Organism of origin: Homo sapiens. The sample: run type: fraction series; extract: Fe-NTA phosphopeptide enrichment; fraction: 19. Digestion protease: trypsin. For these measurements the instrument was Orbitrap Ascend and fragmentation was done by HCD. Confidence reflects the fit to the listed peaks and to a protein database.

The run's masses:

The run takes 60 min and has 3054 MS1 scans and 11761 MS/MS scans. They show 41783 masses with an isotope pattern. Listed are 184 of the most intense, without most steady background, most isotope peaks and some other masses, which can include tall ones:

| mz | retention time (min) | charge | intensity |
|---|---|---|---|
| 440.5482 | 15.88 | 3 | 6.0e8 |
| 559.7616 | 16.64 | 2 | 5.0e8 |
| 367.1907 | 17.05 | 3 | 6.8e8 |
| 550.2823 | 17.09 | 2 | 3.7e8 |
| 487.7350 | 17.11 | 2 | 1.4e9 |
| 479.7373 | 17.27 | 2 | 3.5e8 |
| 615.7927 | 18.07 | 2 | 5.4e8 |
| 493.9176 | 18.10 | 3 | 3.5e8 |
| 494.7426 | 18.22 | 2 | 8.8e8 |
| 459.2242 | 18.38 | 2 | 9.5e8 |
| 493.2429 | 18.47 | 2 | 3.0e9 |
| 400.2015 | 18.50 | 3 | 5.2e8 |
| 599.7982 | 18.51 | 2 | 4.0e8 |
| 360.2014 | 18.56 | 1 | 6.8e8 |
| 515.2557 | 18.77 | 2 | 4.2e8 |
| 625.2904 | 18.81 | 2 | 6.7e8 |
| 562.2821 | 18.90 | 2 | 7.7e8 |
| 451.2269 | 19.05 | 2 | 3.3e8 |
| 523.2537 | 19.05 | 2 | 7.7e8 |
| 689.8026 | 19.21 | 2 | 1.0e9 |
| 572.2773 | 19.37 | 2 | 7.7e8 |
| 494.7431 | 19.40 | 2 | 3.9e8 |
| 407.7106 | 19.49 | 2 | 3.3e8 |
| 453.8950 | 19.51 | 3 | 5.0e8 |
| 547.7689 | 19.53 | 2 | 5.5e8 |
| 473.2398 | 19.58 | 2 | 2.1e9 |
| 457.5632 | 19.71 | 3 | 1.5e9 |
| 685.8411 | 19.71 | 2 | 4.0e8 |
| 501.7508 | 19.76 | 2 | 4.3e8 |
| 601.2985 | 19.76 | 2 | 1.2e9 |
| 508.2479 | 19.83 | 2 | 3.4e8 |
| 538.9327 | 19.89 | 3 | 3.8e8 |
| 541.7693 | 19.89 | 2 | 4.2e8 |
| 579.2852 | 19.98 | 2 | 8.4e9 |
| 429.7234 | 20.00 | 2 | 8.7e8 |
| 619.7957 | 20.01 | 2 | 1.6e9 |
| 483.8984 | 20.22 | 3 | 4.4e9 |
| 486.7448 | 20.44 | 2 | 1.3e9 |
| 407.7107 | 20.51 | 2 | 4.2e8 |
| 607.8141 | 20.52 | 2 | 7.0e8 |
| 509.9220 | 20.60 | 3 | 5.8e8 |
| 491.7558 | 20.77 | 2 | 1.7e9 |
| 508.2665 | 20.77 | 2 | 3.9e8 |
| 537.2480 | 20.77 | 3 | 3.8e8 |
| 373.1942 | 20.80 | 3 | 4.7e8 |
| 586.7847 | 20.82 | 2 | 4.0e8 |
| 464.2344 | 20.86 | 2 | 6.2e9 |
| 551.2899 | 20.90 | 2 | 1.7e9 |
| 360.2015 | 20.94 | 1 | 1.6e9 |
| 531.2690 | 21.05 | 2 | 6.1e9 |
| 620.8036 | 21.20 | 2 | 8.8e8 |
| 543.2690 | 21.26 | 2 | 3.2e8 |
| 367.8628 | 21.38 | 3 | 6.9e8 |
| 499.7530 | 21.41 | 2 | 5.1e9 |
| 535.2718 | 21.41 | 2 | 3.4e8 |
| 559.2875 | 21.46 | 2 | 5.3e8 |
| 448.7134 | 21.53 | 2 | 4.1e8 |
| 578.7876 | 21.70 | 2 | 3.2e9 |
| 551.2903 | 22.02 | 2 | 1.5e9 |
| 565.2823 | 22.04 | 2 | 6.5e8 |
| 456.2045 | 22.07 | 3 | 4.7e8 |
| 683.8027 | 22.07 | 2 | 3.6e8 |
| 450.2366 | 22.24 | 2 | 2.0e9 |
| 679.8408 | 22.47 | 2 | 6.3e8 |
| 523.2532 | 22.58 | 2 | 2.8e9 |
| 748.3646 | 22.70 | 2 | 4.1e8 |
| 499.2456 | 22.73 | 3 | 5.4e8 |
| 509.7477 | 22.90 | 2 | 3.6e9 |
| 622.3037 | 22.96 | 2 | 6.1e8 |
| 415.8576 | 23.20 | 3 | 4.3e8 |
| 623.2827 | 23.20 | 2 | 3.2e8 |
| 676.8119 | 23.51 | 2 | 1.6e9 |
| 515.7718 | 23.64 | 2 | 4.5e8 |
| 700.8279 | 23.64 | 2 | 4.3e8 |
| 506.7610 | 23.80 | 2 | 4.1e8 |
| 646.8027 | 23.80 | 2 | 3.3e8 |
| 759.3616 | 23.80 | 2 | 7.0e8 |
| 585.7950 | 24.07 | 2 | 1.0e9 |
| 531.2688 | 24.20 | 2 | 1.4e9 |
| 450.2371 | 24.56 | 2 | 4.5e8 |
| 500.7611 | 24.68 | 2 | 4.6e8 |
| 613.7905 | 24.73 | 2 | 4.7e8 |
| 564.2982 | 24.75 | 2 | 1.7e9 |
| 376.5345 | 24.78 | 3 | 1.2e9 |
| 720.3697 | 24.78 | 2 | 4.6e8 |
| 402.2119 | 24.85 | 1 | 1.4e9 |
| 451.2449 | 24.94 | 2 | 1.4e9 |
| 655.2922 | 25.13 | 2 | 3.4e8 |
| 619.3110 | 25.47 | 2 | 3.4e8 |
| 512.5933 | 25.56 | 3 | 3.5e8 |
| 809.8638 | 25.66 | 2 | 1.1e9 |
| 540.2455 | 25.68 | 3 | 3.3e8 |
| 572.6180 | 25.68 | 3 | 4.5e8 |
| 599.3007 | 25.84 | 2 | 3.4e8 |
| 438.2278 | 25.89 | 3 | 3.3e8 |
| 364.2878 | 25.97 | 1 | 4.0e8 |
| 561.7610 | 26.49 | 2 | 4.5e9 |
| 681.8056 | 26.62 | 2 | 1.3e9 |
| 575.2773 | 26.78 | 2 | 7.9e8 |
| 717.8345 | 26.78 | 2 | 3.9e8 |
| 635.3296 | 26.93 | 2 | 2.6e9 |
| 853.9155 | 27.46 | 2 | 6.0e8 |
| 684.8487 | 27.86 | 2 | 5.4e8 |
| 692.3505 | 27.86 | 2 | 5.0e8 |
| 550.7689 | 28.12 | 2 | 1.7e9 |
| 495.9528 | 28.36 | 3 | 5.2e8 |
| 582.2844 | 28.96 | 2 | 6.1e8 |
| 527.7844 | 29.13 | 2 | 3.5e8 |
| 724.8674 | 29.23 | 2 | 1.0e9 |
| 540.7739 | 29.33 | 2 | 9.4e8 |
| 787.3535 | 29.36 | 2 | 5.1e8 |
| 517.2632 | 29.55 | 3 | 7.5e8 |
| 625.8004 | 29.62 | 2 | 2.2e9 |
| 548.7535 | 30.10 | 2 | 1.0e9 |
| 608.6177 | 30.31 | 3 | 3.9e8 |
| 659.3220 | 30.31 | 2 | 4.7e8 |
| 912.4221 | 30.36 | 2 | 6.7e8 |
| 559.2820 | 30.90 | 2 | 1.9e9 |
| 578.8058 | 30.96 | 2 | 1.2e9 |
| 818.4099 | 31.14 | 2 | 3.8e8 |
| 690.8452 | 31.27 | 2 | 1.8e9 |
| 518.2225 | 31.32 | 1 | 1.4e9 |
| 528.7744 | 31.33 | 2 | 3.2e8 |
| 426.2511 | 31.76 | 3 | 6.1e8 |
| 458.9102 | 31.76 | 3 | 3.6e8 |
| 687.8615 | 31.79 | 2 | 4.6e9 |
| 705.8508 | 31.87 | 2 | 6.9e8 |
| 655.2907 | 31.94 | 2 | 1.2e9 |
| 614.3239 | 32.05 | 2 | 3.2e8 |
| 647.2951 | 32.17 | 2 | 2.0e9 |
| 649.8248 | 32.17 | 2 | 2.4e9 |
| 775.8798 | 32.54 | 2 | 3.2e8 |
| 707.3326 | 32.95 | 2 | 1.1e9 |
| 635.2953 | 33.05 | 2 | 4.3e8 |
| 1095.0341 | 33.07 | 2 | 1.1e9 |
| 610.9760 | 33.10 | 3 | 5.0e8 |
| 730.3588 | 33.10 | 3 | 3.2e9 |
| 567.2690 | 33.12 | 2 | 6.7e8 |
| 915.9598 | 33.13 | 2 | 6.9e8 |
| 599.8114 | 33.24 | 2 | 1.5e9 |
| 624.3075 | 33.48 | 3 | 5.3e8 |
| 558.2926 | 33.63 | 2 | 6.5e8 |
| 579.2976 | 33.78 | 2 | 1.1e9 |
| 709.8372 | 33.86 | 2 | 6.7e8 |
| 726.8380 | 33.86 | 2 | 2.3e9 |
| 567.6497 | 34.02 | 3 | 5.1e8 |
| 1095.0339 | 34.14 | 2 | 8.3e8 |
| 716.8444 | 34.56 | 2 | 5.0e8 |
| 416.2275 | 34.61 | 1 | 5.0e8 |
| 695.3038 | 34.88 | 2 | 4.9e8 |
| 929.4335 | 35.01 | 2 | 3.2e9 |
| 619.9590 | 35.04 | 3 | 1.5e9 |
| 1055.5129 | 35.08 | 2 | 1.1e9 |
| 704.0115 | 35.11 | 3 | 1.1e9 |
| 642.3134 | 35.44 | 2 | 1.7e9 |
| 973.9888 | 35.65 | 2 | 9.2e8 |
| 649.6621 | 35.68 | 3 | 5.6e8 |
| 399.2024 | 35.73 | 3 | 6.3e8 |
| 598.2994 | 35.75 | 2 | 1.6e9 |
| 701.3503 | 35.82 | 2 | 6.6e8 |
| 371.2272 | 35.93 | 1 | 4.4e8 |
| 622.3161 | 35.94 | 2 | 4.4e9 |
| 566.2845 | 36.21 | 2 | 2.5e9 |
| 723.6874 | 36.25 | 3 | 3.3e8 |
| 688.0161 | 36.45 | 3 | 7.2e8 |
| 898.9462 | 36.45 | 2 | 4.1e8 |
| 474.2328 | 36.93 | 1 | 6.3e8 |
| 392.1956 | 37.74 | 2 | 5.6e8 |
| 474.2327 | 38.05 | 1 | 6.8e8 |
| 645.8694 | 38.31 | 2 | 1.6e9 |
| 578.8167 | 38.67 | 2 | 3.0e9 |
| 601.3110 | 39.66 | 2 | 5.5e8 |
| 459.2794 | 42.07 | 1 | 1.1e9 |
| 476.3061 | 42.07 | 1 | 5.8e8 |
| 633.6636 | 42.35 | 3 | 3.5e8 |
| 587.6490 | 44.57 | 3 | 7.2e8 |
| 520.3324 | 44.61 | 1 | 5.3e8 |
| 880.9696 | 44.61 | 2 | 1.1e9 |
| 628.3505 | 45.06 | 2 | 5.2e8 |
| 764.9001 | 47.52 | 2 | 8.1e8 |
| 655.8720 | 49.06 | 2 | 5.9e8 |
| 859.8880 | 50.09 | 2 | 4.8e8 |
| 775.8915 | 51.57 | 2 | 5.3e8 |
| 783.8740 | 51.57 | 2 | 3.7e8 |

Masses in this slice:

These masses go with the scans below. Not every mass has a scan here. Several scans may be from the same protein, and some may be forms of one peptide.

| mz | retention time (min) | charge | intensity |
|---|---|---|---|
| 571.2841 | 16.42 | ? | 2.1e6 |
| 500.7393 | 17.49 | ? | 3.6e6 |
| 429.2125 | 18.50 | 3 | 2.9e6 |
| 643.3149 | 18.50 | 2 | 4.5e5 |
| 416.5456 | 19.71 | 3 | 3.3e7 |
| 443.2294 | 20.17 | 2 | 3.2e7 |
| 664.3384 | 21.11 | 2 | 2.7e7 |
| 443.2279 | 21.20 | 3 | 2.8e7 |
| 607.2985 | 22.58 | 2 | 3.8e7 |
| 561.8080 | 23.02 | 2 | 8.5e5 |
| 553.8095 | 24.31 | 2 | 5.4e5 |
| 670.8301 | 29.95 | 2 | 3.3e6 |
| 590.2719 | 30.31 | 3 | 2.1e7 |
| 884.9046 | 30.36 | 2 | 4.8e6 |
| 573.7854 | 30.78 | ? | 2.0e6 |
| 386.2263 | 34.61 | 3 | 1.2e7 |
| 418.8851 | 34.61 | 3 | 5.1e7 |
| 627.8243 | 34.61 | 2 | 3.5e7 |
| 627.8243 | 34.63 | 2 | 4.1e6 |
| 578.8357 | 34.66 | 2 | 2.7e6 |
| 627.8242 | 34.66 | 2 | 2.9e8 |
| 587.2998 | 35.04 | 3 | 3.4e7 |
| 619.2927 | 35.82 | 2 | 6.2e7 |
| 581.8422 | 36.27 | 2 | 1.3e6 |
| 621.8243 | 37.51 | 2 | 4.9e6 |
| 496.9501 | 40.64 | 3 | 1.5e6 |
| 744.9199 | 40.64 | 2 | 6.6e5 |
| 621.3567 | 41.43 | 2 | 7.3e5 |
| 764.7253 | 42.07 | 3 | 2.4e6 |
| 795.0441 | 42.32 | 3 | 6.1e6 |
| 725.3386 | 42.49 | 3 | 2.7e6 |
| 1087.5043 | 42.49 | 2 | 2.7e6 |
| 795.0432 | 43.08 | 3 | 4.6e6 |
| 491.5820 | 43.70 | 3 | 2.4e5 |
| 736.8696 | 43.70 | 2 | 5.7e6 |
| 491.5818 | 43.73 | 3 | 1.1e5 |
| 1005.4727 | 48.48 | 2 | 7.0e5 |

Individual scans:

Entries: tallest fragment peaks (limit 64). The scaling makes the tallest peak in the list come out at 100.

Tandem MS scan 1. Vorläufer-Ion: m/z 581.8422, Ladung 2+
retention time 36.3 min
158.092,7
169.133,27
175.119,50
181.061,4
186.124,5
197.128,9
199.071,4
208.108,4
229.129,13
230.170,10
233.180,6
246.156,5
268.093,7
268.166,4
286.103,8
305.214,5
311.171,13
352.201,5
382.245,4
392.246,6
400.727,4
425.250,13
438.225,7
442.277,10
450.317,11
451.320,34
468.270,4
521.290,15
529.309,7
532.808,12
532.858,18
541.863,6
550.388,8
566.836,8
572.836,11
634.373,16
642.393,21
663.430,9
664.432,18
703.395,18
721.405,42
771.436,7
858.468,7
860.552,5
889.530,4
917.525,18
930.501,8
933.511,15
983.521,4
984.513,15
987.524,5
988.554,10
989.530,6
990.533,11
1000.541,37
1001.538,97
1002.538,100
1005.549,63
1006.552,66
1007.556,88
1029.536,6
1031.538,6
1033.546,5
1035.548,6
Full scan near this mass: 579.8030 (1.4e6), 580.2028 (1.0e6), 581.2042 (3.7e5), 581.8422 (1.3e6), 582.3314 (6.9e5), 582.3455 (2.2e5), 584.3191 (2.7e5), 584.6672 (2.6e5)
Leading candidate: (tmtpro)-SELSPVAR
Confidence: 0.99
Next best: none close
Protein: Adenomatous polyposis coli protein (APC, P25054)
Ion assignments:
mz,ion
175.119,y1
246.156,y2
442.277,y4
529.309,y5
642.393,y6
771.436,y7
392.246,b1
521.290,b2
634.373,b3
721.405,b4
917.525,b6
988.554,b7
158.092,y1-NH3
229.129,y2-NH3
425.250,y4-NH3
703.395,b4-H2O
889.530,a6
572.836,parent-H2O 2+
268.166,internal PVA
305.214,tag ion

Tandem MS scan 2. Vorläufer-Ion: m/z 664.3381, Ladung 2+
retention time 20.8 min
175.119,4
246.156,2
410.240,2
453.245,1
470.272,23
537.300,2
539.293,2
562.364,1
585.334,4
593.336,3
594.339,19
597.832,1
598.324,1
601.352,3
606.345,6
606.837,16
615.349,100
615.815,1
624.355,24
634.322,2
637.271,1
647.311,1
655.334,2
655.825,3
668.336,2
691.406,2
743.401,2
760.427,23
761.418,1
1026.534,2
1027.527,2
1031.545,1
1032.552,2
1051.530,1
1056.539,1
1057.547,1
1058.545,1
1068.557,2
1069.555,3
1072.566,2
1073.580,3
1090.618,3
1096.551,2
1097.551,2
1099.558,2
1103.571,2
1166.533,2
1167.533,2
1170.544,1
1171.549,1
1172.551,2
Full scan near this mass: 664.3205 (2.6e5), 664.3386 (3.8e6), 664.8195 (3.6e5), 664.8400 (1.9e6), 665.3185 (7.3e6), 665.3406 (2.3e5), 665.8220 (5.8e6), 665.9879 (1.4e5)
Leading candidate: (tmtpro)-TRES(ph)PPTR
Confidence: 0.99
Next best: none close
Protein: Pericentrin (PCNT, O95613)
Ion assignments:
mz,ion
175.119,y1
470.272,y4
637.271,y5
562.364,b2
691.406,b3
453.245,y4-NH3
539.293,y5-H3PO4
668.336,y6-H3PO4
760.427,b4-H3PO4
615.349,parent-H3PO4 2+
655.334,parent-H2O 2+
655.825,parent-NH3 2+

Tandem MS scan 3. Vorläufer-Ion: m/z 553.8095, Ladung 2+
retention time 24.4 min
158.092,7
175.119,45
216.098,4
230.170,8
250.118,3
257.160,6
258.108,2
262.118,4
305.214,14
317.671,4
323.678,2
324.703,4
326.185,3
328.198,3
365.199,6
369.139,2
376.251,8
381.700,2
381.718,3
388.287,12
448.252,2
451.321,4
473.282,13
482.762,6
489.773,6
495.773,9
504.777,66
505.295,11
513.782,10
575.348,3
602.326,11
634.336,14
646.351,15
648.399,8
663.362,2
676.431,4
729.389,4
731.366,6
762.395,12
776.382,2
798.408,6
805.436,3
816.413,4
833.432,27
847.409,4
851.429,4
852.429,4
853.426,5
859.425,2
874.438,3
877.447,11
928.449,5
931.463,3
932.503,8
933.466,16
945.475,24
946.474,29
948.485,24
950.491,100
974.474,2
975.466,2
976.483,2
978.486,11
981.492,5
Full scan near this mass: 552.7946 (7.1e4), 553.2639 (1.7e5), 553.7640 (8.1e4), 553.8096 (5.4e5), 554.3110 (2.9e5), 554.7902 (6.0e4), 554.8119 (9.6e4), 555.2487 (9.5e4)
Leading candidate: (tmtpro)-AEEQAVR
Confidence: 0.90
Next best: none close
Protein: Plectin (PLEC, Q15149)
Ion assignments:
mz,ion
175.119,y1
473.282,y4
602.326,y5
731.366,y6
376.251,b1
505.295,b2
634.336,b3
762.395,b4
833.432,b5
932.503,b6
158.092,y1-NH3
257.160,y2-NH3
328.198,y3-NH3
805.436,a5
305.214,tag ion

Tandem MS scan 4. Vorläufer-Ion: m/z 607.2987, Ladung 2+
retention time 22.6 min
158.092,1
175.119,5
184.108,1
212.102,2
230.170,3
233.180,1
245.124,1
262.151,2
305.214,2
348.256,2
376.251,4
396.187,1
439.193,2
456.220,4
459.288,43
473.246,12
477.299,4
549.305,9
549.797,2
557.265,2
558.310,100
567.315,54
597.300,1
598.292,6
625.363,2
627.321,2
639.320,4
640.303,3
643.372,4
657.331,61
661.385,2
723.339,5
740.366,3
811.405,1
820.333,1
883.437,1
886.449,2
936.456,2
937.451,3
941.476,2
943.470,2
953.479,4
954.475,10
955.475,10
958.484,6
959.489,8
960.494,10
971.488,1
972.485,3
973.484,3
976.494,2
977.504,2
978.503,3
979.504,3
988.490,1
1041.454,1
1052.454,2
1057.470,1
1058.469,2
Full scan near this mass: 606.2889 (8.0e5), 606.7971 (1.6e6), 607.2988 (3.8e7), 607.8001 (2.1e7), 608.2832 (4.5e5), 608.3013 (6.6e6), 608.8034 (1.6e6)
Leading candidate: (tmtpro)-AT(ph)PSPNSR
Confidence: 0.99
Next best: none close
Protein: Pericentrin (PCNT, O95613)
Ion assignments:
mz,ion
175.119,y1
262.151,y2
473.246,y4
657.331,y6
376.251,b1
557.265,b2
158.092,y1-NH3
245.124,y2-NH3
456.220,y4-NH3
639.320,y6-H2O
640.303,y6-NH3
740.366,y7-H3PO4
820.333,y7-H2O
459.288,b2-H3PO4
643.372,b4-H3PO4
723.339,b4-H2O
348.256,a1
558.310,parent-H3PO4 2+
598.292,parent-H2O 2+
184.108,internal PN-CO
212.102,internal PN
396.187,internal PSPN
305.214,tag ion

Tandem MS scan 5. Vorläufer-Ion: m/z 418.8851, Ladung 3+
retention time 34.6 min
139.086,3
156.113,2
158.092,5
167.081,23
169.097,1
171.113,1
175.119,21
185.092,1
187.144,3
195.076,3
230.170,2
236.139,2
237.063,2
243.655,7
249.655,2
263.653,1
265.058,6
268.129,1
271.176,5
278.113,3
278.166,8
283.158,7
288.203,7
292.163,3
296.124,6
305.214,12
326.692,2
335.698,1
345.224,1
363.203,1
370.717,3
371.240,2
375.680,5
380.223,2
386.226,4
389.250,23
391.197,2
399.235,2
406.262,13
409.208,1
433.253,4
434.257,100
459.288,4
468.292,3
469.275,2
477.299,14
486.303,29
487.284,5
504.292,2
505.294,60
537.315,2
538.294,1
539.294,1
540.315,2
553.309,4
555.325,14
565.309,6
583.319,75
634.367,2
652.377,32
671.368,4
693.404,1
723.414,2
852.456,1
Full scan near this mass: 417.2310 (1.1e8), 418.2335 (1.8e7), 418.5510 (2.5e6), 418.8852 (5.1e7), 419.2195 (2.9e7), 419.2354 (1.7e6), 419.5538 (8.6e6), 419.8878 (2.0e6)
Leading candidate: (tmtpro)-EAPS(ph)PTLR
Confidence: 0.99
Next best: none close
Protein: Adenomatous polyposis coli protein (APC, P25054)
Ion assignments:
mz,ion
175.119,y1
288.203,y2
389.250,y3
486.303,y4
243.655,y4 2+
375.680,y6 2+
434.257,b1
505.294,b2
158.092,y1-NH3
271.176,y2-NH3
371.240,y3-H2O
468.292,y4-H2O
469.275,y4-NH3
555.325,y5-H3PO4
278.166,y5-H3PO4 2+
652.377,y6-H3PO4
326.692,y6-H3PO4 2+
723.414,y7-H3PO4
487.284,b2-H2O
671.368,b4-H3PO4
406.262,a1
477.299,a2
386.226,parent-H3PO4 3+
169.097,internal AP
237.063,internal PS(ph)-CO
265.058,internal PS(ph)
305.214,tag ion

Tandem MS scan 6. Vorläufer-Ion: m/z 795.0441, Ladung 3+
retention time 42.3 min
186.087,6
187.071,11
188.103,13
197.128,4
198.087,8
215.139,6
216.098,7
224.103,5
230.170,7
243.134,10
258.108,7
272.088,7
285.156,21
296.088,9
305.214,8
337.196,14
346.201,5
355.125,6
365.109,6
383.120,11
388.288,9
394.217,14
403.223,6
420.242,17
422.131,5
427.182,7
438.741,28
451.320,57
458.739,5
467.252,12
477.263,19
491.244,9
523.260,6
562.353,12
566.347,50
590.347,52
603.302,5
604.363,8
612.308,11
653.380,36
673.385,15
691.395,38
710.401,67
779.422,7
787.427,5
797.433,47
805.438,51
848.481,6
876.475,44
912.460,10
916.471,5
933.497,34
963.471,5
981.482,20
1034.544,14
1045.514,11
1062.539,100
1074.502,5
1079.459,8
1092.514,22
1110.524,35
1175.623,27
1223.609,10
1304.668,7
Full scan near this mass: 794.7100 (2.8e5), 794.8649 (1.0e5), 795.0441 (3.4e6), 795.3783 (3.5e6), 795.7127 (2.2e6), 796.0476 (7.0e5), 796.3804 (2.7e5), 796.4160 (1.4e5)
Leading candidate: (tmtpro)-DGLTNAGELES(ph)DSGSDK(tmtpro)
Confidence: 0.98
Next best: none close
Protein: Polycomb complex protein BMI-1 (BMI1, P35226)
Ion assignments:
mz,ion
451.320,y1
566.347,y2
653.380,y3
710.401,y4
797.433,y5
912.460,y6
1079.459,y7
420.242,b1
477.263,b2
590.347,b3
691.395,b4
805.438,b5
876.475,b6
933.497,b7
1062.539,b8
1175.623,b9
1304.668,b10
779.422,y5-H2O
981.482,y7-H3PO4
491.244,y7-H3PO4 2+
1110.524,y8-H3PO4
1223.609,y9-H3PO4
612.308,y9-H3PO4 2+
673.385,b4-H2O
787.427,b5-H2O
916.471,b7-NH3
1045.514,b8-NH3
562.353,a3
848.481,a6
1034.544,a8
186.087,internal NA
187.071,internal GE
188.103,internal TN-CO
197.128,internal LT-H2O
198.087,internal TN-H2O
215.139,internal LT
216.098,internal TN
243.134,internal EL
258.108,internal AGE
305.214,tag ion

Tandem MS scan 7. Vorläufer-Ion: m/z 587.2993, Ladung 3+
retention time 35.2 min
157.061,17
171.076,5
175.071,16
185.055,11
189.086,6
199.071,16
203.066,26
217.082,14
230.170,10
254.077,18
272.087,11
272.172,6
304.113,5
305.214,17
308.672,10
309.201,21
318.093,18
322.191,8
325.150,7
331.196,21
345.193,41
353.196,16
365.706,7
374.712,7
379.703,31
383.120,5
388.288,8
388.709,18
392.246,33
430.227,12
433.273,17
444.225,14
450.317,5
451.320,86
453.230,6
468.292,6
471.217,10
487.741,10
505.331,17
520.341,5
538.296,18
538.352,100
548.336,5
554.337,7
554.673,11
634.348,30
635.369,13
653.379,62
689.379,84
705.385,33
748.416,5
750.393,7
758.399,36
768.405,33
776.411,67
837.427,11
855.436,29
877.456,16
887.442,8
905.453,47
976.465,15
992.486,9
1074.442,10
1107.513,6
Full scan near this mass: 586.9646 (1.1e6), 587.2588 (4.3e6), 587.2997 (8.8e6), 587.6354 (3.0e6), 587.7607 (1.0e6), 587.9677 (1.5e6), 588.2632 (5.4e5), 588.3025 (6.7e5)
Leading candidate: no reliable match

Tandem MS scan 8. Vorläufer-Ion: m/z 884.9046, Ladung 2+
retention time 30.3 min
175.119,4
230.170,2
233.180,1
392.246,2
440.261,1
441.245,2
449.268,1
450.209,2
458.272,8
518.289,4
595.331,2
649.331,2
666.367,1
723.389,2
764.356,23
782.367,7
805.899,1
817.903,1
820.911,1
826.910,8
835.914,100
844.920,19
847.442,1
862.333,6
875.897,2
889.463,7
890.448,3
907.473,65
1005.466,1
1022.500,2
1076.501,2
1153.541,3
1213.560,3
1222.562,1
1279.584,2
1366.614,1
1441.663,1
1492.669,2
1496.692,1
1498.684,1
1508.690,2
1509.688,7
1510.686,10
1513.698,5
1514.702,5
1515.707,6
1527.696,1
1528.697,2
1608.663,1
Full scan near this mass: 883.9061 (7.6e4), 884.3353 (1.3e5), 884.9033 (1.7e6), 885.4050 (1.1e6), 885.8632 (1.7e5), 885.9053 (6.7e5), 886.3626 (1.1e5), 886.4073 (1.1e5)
Leading candidate: (tmtpro)-SGS(ph)MDPSGAHPSVR
Confidence: 0.99
Next best: none close
Protein: KH domain-containing, RNA-binding, signal transduction-associated protein 1 (KHDRBS1, Q07666)
Ion assignments:
mz,ion
175.119,y1
458.272,y4
595.331,y5
666.367,y6
723.389,y7
907.473,y9
1022.500,y10
1153.541,y11
392.246,b1
449.268,b2
862.333,b5
440.261,y4-H2O
441.245,y4-NH3
889.463,y9-H2O
890.448,y9-NH3
1222.562,y12-H3PO4
1279.584,y13-H3PO4
518.289,b3-H3PO4
649.331,b4-H3PO4
764.356,b5-H3PO4
1005.466,b8-H3PO4
1076.501,b9-H3PO4
1213.560,b10-H3PO4
835.914,parent-H3PO4 2+
875.897,parent-H2O 2+
450.209,internal PSGAH

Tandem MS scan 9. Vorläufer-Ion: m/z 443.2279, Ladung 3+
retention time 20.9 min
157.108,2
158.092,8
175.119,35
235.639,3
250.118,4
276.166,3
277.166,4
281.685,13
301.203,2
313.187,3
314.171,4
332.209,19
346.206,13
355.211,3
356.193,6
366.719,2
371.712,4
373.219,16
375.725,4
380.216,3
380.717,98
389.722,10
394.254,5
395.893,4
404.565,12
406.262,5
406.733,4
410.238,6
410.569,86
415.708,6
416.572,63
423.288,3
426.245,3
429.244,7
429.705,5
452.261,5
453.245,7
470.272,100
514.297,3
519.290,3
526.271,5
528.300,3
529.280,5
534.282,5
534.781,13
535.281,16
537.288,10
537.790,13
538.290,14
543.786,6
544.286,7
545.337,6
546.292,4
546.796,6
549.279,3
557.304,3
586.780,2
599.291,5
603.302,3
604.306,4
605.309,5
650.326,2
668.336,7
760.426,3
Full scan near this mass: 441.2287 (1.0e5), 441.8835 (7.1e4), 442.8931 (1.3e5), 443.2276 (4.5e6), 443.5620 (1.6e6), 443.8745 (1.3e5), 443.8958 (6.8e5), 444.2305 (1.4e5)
Leading candidate: (tmtpro)-TRES(ph)PPTR
Confidence: 0.99
Next best: none close
Protein: Pericentrin (PCNT, O95613)
Ion assignments:
mz,ion
175.119,y1
276.166,y2
373.219,y3
470.272,y4
235.639,y4 2+
406.262,b1
281.685,b2 2+
346.206,b3 2+
429.705,b4 2+
157.108,y1-H2O
158.092,y1-NH3
355.211,y3-H2O
356.193,y3-NH3
452.261,y4-H2O
453.245,y4-NH3
668.336,y6-H3PO4
545.337,b2-NH3
760.426,b4-H3PO4
380.717,b4-H3PO4 2+
429.244,b5-H3PO4 2+
410.569,parent-H3PO4 3+

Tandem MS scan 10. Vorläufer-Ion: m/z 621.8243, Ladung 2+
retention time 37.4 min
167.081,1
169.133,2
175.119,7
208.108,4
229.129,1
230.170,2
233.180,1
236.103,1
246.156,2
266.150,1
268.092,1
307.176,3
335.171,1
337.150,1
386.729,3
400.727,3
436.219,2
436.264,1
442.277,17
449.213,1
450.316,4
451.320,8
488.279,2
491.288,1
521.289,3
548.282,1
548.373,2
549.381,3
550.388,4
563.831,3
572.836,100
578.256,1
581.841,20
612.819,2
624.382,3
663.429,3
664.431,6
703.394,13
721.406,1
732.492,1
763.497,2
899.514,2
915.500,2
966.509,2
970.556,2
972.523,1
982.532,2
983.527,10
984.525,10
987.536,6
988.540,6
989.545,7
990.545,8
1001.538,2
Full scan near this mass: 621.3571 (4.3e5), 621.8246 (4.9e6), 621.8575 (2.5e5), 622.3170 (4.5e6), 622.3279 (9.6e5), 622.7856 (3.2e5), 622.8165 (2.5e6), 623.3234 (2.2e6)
Compared with scan 1, this peptide measures about 79.96 Da heavier. The peaks in common include scan 1's b2, y1, y2 and y4.
Leading candidate: (tmtpro)-SELS(ph)PVAR
Confidence: 0.99
Next best: none close
Protein: Adenomatous polyposis coli protein (APC, P25054)
Ion assignments:
mz,ion
175.119,y1
246.156,y2
442.277,y4
521.289,b2
229.129,y2-NH3
624.382,y6-H3PO4
703.394,b4-H3PO4
899.514,b6-H3PO4
970.556,b7-H3PO4
572.836,parent-H3PO4 2+
612.819,parent-H2O 2+

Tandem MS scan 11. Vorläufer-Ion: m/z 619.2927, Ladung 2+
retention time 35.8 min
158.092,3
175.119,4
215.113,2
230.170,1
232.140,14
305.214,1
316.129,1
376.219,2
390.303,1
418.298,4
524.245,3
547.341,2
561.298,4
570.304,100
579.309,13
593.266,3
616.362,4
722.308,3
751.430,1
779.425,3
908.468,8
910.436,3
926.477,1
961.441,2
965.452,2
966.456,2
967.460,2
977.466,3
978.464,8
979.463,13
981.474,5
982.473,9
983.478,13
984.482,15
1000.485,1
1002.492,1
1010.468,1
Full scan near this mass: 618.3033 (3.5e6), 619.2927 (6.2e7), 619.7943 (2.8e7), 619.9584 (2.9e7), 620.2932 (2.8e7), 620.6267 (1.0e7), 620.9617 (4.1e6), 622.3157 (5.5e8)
Leading candidate: (tmtpro)-IES(ph)YEGR
Confidence: 0.99
Next best: none close
Protein: STARD3 N-terminal-like protein (STARD3NL, O95772)
Ion assignments:
mz,ion
175.119,y1
232.140,y2
524.245,y4
418.298,b1
547.341,b2
158.092,y1-NH3
215.113,y2-NH3
593.266,y5-H3PO4
722.308,y6-H3PO4
616.362,b3-H3PO4
779.425,b4-H3PO4
908.468,b5-H3PO4
390.303,a1
570.304,parent-H3PO4 2+
305.214,tag ion

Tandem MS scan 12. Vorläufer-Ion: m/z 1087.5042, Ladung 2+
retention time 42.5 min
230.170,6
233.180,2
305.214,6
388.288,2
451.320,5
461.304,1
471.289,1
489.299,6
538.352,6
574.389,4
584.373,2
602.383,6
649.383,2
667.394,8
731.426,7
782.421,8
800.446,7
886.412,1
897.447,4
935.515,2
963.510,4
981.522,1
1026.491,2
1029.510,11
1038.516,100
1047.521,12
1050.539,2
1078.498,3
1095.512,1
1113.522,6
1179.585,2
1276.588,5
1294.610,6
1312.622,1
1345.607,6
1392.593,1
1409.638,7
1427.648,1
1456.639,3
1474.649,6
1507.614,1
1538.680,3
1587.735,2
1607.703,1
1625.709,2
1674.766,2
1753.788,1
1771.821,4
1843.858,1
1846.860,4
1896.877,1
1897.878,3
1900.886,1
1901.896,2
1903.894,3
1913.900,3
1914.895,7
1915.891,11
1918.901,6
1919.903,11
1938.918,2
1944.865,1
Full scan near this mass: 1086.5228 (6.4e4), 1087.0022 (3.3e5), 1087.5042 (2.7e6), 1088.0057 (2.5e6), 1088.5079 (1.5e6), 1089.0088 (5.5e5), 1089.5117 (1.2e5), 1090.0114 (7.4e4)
Leading candidate: (tmtpro)-PSIES(ph)YSEDDESK(tmtpro)
Confidence: 0.98
Next best: none close
Protein: Adenomatous polyposis coli protein (APC, P25054)
Ion assignments:
mz,ion
451.320,y1
538.352,y2
667.394,y3
782.421,y4
897.447,y5
1026.491,y6
1113.522,y7
1276.588,y8
489.299,b2
602.383,b3
731.426,b4
1392.593,b9
1507.614,b10
649.383,y3-H2O
1095.512,y7-H2O
1345.607,y9-H3PO4
1474.649,y10-H3PO4
1587.735,y11-H3PO4
1674.766,y12-H3PO4
471.289,b2-H2O
584.373,b3-H2O
800.446,b5-H3PO4
963.510,b6-H3PO4
1050.539,b7-H3PO4
1179.585,b8-H3PO4
1294.610,b9-H3PO4
1409.638,b10-H3PO4
1538.680,b11-H3PO4
1625.709,b12-H3PO4
461.304,a2
574.389,a3
1038.516,parent-H3PO4 2+
1078.498,parent-H2O 2+
305.214,tag ion

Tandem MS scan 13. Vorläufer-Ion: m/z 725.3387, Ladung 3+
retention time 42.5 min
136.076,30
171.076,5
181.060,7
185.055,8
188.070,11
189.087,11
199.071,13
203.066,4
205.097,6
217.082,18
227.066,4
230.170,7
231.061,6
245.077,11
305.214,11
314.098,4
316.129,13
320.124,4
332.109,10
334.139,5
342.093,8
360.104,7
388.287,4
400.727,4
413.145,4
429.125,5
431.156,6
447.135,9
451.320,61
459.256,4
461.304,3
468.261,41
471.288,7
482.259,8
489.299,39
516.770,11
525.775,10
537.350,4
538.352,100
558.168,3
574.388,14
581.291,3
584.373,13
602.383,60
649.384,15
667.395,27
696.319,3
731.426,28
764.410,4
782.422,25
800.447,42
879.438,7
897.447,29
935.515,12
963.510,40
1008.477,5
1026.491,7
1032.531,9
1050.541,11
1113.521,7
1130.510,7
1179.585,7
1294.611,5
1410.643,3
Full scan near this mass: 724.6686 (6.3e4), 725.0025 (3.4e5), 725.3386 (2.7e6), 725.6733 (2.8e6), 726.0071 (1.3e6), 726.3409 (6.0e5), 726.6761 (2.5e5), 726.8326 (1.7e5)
The same neutral mass as scan 12, in a different charge state and at about the same time. Recurring here: scan 12's b4, y1, y2, y3, y4, y5, y6 and y7.
Leading candidate: (tmtpro)-PSIES(ph)YSEDDESK(tmtpro)
Confidence: 0.99
Next best: none close
Protein: Adenomatous polyposis coli protein (APC, P25054)
Ion assignments:
mz,ion
451.320,y1
538.352,y2
667.395,y3
782.422,y4
897.447,y5
1026.491,y6
1113.521,y7
489.299,b2
602.383,b3
731.426,b4
649.384,y3-H2O
764.410,y4-H2O
879.438,y5-H2O
1008.477,y6-H2O
471.288,b2-H2O
584.373,b3-H2O
800.447,b5-H3PO4
963.510,b6-H3PO4
1050.541,b7-H3PO4
1130.510,b7-H2O
1179.585,b8-H3PO4
1294.611,b9-H3PO4
461.304,a2
574.388,a3
189.087,internal SE-CO
199.071,internal SE-H2O
203.066,internal DD-CO
217.082,internal SE
227.066,internal ED-H2O
231.061,internal DD
245.077,internal ED
314.098,internal SED-H2O
332.109,internal SED
342.093,internal EDD-H2O
360.104,internal EDD
447.135,internal SEDD
136.076,imm Y
305.214,tag ion

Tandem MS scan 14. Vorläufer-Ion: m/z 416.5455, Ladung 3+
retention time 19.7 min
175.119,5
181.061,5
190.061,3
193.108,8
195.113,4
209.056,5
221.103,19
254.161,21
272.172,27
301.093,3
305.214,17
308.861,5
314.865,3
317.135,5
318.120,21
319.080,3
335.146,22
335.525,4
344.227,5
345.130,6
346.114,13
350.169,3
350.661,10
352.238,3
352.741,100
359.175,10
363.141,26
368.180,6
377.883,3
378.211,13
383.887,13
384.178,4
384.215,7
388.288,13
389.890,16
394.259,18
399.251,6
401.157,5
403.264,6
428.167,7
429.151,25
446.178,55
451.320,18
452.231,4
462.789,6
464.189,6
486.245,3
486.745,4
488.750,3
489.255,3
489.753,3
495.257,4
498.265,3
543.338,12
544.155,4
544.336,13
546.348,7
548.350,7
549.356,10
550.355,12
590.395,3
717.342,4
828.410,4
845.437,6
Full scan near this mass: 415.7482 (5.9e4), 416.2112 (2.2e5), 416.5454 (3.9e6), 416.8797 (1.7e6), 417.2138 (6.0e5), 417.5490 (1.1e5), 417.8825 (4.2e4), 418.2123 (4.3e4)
Leading candidate: unknown

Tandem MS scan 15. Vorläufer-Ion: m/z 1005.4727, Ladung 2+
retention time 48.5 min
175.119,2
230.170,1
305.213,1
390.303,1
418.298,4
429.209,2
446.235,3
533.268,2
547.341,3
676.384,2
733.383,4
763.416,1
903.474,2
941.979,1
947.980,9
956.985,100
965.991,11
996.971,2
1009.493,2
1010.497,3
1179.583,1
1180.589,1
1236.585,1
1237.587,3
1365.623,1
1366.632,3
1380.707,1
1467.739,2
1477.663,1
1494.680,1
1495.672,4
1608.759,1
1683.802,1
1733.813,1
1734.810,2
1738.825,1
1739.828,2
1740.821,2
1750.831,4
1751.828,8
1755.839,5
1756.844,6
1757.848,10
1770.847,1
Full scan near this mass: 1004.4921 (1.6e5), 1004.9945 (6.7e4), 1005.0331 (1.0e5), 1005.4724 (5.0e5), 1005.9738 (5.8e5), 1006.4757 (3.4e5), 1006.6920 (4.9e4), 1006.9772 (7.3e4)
Leading candidate: (tmtpro)-LEESAS(ph)FESLSPSSR
Confidence: 0.95
Next best: none close
Protein: Adenomatous polyposis coli protein (APC, P25054)
Ion assignments:
mz,ion
175.119,y1
446.235,y4
533.268,y5
733.383,y7
1009.493,y9
418.298,b1
547.341,b2
676.384,b3
763.416,b4
429.209,y4-NH3
1236.585,y12-H3PO4
1365.623,y13-H3PO4
1494.680,y14-H3PO4
903.474,b6-H3PO4
1179.583,b8-H3PO4
390.303,a1
305.213,tag ion
1180.589,b8-H3PO4 isotope

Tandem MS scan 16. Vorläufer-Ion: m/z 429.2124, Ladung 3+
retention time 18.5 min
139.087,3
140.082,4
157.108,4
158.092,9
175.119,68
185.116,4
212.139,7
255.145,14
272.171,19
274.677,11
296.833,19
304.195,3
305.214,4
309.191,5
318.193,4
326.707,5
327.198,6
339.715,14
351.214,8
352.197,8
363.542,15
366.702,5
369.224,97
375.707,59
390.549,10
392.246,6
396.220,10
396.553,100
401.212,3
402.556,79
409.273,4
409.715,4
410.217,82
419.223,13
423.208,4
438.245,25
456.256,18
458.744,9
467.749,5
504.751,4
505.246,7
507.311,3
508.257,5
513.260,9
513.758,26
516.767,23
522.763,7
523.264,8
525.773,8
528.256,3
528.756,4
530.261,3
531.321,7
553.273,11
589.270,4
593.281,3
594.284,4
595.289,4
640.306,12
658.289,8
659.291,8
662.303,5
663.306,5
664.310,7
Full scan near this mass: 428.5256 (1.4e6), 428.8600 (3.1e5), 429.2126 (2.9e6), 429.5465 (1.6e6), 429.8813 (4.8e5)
Leading candidate: (tmtpro)-SRSDS(ph)PPR
Confidence: 0.90
Next best: (tmtpro)-SRS(ph)DSPPR 0.05
The fragments leave the site open.
Protein: Cyclin-L2 (CCNL2, Q96S94)
Ion assignments, taking the likeliest candidate:
mz,ion
175.119,y1
272.171,y2
369.224,y3
185.116,y3 2+
392.246,b1
274.677,b2 2+
318.193,b3 2+
375.707,b4 2+
157.108,y1-H2O
158.092,y1-NH3
255.145,y2-NH3
351.214,y3-H2O
352.197,y3-NH3
438.245,y4-H3PO4
553.273,y5-H3PO4
640.306,y6-H3PO4
531.321,b2-NH3
309.191,b3-H2O 2+
366.702,b4-H2O 2+
410.217,b5-H3PO4 2+
458.744,b6-H3PO4 2+
396.553,parent-H3PO4 3+
423.208,parent-H2O 3+
305.214,tag ion

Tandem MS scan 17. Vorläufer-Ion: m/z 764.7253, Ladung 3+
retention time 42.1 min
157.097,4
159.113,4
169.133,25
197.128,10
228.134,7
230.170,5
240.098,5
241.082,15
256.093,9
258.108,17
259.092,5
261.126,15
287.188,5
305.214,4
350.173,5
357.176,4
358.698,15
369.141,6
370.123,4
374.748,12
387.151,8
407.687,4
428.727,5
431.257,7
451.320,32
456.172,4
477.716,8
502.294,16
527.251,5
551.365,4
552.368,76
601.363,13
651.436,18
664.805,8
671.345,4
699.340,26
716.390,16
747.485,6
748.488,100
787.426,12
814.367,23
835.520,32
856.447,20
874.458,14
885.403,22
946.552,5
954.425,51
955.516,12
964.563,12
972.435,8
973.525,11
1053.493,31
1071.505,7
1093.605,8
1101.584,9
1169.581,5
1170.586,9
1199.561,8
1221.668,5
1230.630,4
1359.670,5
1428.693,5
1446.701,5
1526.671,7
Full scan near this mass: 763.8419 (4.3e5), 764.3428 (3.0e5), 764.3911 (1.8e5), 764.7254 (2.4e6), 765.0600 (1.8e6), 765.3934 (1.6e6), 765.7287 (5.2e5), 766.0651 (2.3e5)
Leading candidate: (tmtpro)-GS(ph)AVDASVQEESPVTK(tmtpro)
Confidence: 0.99
Next best: none close
Protein: Pericentrin (PCNT, O95613)
Ion assignments:
mz,ion
451.320,y1
552.368,y2
651.436,y3
748.488,y4
374.748,y4 2+
835.520,y5
964.563,y6
1093.605,y7
1221.668,y8
699.340,b4
814.367,b5
885.403,b6
972.435,b7
1071.505,b8
1199.561,b9
946.552,y6-H2O
431.257,b2-H3PO4
502.294,b3-H3PO4
601.363,b4-H3PO4
716.390,b5-H3PO4
787.426,b6-H3PO4
874.458,b7-H3PO4
954.425,b7-H2O
973.525,b8-H3PO4
1053.493,b8-H2O
1101.584,b9-H3PO4
1230.630,b10-H3PO4
1359.670,b11-H3PO4
1446.701,b12-H3PO4
1526.671,b12-H2O
671.345,a4
169.133,internal PV-CO
197.128,internal PV
228.134,internal VQ
240.098,internal QE-H2O
241.082,internal EE-H2O
258.108,internal QE
259.092,internal EE
357.176,internal VQE
369.141,internal QEE-H2O
387.151,internal QEE
305.214,tag ion

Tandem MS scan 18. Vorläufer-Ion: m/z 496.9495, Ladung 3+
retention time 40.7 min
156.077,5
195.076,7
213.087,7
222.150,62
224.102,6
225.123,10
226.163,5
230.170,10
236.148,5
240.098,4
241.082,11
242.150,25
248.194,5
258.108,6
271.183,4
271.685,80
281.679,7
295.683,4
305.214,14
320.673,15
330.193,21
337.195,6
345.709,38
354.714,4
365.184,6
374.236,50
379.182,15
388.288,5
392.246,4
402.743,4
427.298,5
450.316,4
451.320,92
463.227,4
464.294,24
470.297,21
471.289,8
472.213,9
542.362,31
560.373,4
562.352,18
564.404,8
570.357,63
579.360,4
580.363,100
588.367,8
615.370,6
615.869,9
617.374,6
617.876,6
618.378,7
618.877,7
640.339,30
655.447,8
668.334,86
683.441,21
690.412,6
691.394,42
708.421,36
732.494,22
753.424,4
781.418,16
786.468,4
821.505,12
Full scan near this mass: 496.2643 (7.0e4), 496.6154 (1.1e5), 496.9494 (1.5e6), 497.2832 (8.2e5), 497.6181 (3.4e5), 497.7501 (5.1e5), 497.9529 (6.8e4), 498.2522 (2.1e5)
Leading candidate: (tmtpro)-S(ph)PVLQEK(tmtpro)
Confidence: 0.99
Next best: none close
Protein: Zinc finger protein 316 (ZNF316, A6NFI3)
Ion assignments:
mz,ion
451.320,y1
226.163,y1 2+
580.363,y2
708.421,y3
354.714,y3 2+
821.505,y4
472.213,b1
668.334,b3
781.418,b4
562.352,y2-H2O
281.679,y2-H2O 2+
690.412,y3-H2O
691.394,y3-NH3
345.709,y3-H2O 2+
402.743,y4-NH3 2+
471.289,b2-H3PO4
570.357,b3-H3PO4
683.441,b4-H3PO4
640.339,a3
753.424,a4
464.294,parent-H3PO4 3+
240.098,internal QE-H2O
242.150,internal LQ
258.108,internal QE
305.214,tag ion

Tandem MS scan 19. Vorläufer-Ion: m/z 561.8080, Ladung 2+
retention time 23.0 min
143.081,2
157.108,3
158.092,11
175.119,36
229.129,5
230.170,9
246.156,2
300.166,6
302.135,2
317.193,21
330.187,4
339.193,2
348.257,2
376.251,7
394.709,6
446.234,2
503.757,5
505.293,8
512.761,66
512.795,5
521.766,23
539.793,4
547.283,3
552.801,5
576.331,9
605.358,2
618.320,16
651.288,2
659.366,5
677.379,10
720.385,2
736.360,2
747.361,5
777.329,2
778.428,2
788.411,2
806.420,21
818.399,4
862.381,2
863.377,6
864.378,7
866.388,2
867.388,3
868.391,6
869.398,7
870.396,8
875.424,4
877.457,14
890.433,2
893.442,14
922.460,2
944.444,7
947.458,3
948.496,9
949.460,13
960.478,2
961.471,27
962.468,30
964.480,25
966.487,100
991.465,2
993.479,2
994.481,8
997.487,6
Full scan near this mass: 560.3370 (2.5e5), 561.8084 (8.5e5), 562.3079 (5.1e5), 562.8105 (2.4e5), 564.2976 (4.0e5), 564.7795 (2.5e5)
Leading candidate: (tmtpro)-AEATEAAR
Confidence: 0.99
Next best: none close
Protein: Plectin (PLEC, Q15149)
Ion assignments:
mz,ion
175.119,y1
246.156,y2
317.193,y3
446.234,y4
547.283,y5
618.320,y6
747.361,y7
376.251,b1
505.293,b2
576.331,b3
677.379,b4
806.420,b5
877.457,b6
948.496,b7
157.108,y1-H2O
158.092,y1-NH3
229.129,y2-NH3
300.166,y3-NH3
659.366,b4-H2O
788.411,b5-H2O
348.257,a1
778.428,a5
552.801,parent-H2O 2+
302.135,internal EAT

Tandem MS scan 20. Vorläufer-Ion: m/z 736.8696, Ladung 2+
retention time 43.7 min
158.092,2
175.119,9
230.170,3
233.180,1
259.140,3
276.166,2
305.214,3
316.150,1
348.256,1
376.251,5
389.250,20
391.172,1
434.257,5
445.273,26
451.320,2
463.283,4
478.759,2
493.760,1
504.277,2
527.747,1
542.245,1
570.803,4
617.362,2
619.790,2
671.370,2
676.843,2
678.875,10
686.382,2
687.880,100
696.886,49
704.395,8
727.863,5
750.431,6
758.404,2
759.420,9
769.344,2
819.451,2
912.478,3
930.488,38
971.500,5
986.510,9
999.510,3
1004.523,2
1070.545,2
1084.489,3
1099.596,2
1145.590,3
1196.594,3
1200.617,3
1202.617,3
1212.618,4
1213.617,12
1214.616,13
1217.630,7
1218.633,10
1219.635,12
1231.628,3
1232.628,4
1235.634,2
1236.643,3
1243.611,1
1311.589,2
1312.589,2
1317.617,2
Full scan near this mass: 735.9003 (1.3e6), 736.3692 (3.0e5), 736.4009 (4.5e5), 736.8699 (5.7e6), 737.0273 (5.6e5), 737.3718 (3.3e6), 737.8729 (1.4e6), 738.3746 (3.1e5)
Leading candidate: (tmtpro)-AS(ph)PESLDLTR
Confidence: 0.99
Next best: none close
Protein: Prospero homeobox protein 1 (PROX1, Q92786)
Ion assignments:
mz,ion
175.119,y1
276.166,y2
389.250,y3
504.277,y4
617.362,y5
704.395,y6
930.488,y8
376.251,b1
769.344,b4
1084.489,b7
158.092,y1-NH3
259.140,y2-NH3
686.382,y6-H2O
912.478,y8-H2O
999.510,y9-H3PO4
445.273,b2-H3PO4
671.370,b4-H3PO4
758.404,b5-H3PO4
986.510,b7-H3PO4
1099.596,b8-H3PO4
348.256,a1
687.880,parent-H3PO4 2+
727.863,parent-H2O 2+
316.150,internal SLD
542.245,internal PESLD
305.214,tag ion

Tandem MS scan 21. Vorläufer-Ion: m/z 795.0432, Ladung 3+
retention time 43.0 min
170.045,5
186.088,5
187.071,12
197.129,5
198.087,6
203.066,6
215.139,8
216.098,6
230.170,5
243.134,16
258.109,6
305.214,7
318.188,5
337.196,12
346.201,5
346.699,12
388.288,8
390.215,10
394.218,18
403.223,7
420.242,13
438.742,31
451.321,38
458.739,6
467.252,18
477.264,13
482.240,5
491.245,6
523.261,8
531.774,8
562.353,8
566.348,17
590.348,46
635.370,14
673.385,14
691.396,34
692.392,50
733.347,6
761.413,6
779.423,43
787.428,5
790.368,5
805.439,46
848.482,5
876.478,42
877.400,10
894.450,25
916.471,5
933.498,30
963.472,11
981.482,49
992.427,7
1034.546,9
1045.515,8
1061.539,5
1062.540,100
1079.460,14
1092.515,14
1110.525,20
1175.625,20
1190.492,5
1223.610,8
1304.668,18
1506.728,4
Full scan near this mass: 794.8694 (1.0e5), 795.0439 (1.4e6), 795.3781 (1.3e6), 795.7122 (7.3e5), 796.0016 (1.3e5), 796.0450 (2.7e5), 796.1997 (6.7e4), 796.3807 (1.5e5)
Same precursor as scan 6. A modification may sit on another residue here, which would move the fragments between the two sites. Recurring here: that scan's b6, b7, b8, b9, b10, y1, y2 and y7.
Leading candidate: (tmtpro)-DGLTNAGELESDSGS(ph)DK(tmtpro)
Confidence: 0.99
Next best: none close
Protein: Polycomb complex protein BMI-1 (BMI1, P35226)
Ion assignments:
mz,ion
451.321,y1
566.348,y2
733.347,y3
790.368,y4
877.400,y5
992.427,y6
1079.460,y7
420.242,b1
477.264,b2
590.348,b3
691.396,b4
805.439,b5
876.478,b6
933.498,b7
1062.540,b8
1175.625,b9
1304.668,b10
1506.728,b12
635.370,y3-H3PO4
318.188,y3-H3PO4 2+
692.392,y4-H3PO4
346.699,y4-H3PO4 2+
779.423,y5-H3PO4
390.215,y5-H3PO4 2+
894.450,y6-H3PO4
981.482,y7-H3PO4
491.245,y7-H3PO4 2+
1110.525,y8-H3PO4
1190.492,y8-H2O
1223.610,y9-H3PO4
673.385,b4-H2O
787.428,b5-H2O
916.471,b7-NH3
1045.515,b8-NH3
562.353,a3
848.482,a6
1034.546,a8
186.088,internal NA
187.071,internal GE
197.129,internal LT-H2O
198.087,internal TN-H2O
203.066,internal SD
215.139,internal LT
216.098,internal TN
243.134,internal EL
258.109,internal AGE
305.214,tag ion

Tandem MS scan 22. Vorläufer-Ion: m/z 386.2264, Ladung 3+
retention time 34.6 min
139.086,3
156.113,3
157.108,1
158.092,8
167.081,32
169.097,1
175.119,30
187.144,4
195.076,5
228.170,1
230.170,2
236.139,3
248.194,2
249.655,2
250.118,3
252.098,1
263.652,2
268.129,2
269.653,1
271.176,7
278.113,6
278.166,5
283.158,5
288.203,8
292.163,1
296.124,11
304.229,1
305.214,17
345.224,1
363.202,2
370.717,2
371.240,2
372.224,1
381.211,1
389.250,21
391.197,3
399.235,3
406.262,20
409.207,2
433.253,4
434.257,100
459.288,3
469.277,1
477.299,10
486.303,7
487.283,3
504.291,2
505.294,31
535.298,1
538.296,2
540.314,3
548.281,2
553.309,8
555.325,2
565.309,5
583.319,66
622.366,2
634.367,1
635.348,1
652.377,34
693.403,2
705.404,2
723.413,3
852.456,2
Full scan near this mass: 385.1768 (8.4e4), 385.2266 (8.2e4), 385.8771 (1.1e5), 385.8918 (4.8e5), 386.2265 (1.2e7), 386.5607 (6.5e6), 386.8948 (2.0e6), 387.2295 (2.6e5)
Against scan 5, the neutral mass is about 97.98 Da lighter. Shared peaks include that scan's b1, b2, y1, y2, y3 and y4.
Leading candidate: (tmtpro)-EAPS(-h2o)PTLR
Confidence: 0.90
Next best: none close
Protein: Adenomatous polyposis coli protein (APC, P25054)
Ion assignments:
mz,ion
175.119,y1
288.203,y2
389.250,y3
486.303,y4
555.325,y5
278.166,y5 2+
652.377,y6
723.413,y7
434.257,b1
505.294,b2
157.108,y1-H2O
158.092,y1-NH3
271.176,y2-NH3
371.240,y3-H2O
372.224,y3-NH3
469.277,y4-NH3
538.296,y5-NH3
269.653,y5-NH3 2+
634.367,y6-H2O
635.348,y6-NH3
705.404,y7-H2O
487.283,b2-H2O
406.262,a1
477.299,a2
139.086,internal PS(-h2o)-CO
167.081,internal PS(-h2o)
169.097,internal AP
250.118,internal S(-h2o)PT-H2O
268.129,internal S(-h2o)PT
381.211,internal S(-h2o)PTL
305.214,tag ion

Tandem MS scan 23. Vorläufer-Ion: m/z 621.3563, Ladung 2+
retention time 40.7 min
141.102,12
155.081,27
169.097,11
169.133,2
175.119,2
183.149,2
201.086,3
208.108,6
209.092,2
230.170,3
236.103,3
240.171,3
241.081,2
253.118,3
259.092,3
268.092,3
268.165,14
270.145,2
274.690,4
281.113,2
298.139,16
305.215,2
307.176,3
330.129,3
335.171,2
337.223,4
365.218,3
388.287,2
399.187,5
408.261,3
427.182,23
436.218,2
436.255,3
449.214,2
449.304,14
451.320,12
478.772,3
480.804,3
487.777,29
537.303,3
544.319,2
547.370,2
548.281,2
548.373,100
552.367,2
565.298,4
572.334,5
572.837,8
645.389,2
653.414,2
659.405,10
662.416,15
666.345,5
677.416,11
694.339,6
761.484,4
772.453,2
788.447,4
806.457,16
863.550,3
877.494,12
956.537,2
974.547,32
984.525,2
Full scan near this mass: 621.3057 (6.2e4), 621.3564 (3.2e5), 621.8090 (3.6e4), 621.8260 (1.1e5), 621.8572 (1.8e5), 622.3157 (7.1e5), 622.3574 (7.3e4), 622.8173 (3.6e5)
Leading candidate: not identified

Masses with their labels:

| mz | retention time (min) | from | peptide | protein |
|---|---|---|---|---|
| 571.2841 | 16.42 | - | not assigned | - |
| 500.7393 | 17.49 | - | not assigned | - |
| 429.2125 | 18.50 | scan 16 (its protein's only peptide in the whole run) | (tmtpro)-SRSDS(ph)PPR (site uncertain) | CCNL2 (rests on one peptide) |
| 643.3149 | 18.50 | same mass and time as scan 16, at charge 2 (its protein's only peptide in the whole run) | (tmtpro)-SRSDS(ph)PPR (site uncertain) | CCNL2 (rests on one peptide) |
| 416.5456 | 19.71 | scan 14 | not assigned | - |
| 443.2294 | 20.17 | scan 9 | (tmtpro)-TRES(ph)PPTR | PCNT |
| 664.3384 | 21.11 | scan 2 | (tmtpro)-TRES(ph)PPTR | PCNT |
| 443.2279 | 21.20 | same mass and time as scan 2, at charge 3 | (tmtpro)-TRES(ph)PPTR | PCNT |
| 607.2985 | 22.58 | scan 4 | (tmtpro)-AT(ph)PSPNSR | PCNT |
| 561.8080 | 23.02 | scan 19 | (tmtpro)-AEATEAAR | PLEC |
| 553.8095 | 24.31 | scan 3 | (tmtpro)-AEEQAVR | PLEC |
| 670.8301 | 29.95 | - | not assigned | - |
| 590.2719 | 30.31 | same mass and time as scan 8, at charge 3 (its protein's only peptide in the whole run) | (tmtpro)-SGS(ph)MDPSGAHPSVR | KHDRBS1 (rests on one peptide) |
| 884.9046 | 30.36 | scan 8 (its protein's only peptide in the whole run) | (tmtpro)-SGS(ph)MDPSGAHPSVR | KHDRBS1 (rests on one peptide) |
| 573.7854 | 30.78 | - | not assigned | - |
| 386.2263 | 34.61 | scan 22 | (tmtpro)-EAPS(-h2o)PTLR | APC |
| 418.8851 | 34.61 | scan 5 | (tmtpro)-EAPS(ph)PTLR | APC |
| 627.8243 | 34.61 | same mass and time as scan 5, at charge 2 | (tmtpro)-EAPS(ph)PTLR | APC |
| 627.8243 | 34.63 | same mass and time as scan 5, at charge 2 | (tmtpro)-EAPS(ph)PTLR | APC |
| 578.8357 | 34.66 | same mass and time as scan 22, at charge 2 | (tmtpro)-EAPS(-h2o)PTLR | APC |
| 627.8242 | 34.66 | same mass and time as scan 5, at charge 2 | (tmtpro)-EAPS(ph)PTLR | APC |
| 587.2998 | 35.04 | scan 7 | not assigned | - |
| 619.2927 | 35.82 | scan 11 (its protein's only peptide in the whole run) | (tmtpro)-IES(ph)YEGR | STARD3NL (rests on one peptide) |
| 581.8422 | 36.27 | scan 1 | (tmtpro)-SELSPVAR | APC |
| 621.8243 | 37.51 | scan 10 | (tmtpro)-SELS(ph)PVAR | APC |
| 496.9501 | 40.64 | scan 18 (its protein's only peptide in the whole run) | (tmtpro)-S(ph)PVLQEK(tmtpro) | ZNF316 (rests on one peptide) |
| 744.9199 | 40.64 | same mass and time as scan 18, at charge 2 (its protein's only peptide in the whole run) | (tmtpro)-S(ph)PVLQEK(tmtpro) | ZNF316 (rests on one peptide) |
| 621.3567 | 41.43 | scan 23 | not assigned | - |
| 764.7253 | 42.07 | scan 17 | (tmtpro)-GS(ph)AVDASVQEESPVTK(tmtpro) | PCNT |
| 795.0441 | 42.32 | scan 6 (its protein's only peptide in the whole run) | (tmtpro)-DGLTNAGELES(ph)DSGSDK(tmtpro) | BMI1 (rests on one peptide) |
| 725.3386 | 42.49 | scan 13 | (tmtpro)-PSIES(ph)YSEDDESK(tmtpro) | APC |
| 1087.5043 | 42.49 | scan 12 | (tmtpro)-PSIES(ph)YSEDDESK(tmtpro) | APC |
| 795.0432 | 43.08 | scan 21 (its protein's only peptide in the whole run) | (tmtpro)-DGLTNAGELESDSGS(ph)DK(tmtpro) | BMI1 (rests on one peptide) |
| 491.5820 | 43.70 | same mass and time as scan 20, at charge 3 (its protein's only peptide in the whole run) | (tmtpro)-AS(ph)PESLDLTR | PROX1 (rests on one peptide) |
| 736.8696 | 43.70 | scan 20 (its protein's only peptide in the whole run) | (tmtpro)-AS(ph)PESLDLTR | PROX1 (rests on one peptide) |
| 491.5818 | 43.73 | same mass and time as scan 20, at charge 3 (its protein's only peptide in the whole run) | (tmtpro)-AS(ph)PESLDLTR | PROX1 (rests on one peptide) |
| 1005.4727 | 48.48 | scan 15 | (tmtpro)-LEESAS(ph)FESLSPSSR | APC |

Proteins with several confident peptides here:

- Scans 1, 5, 10, 12, 13, 15 and 22: 4 peptides of Adenomatous polyposis coli protein (APC, P25054). These scans cover residues 981-993, 2280-2287, 2446-2453 and 2456-2470 of its 2843 residues.
- Scans 2, 4, 9 and 17: 3 peptides of Pericentrin (PCNT, O95613). These scans cover residues 43-58, 3246-3253 and 3281-3288 of its 3336 residues.
- Scans 3 and 19: 2 peptides of Plectin (PLEC, Q15149). These scans cover residues 1816-1822 and 2351-2358 of its 4684 residues.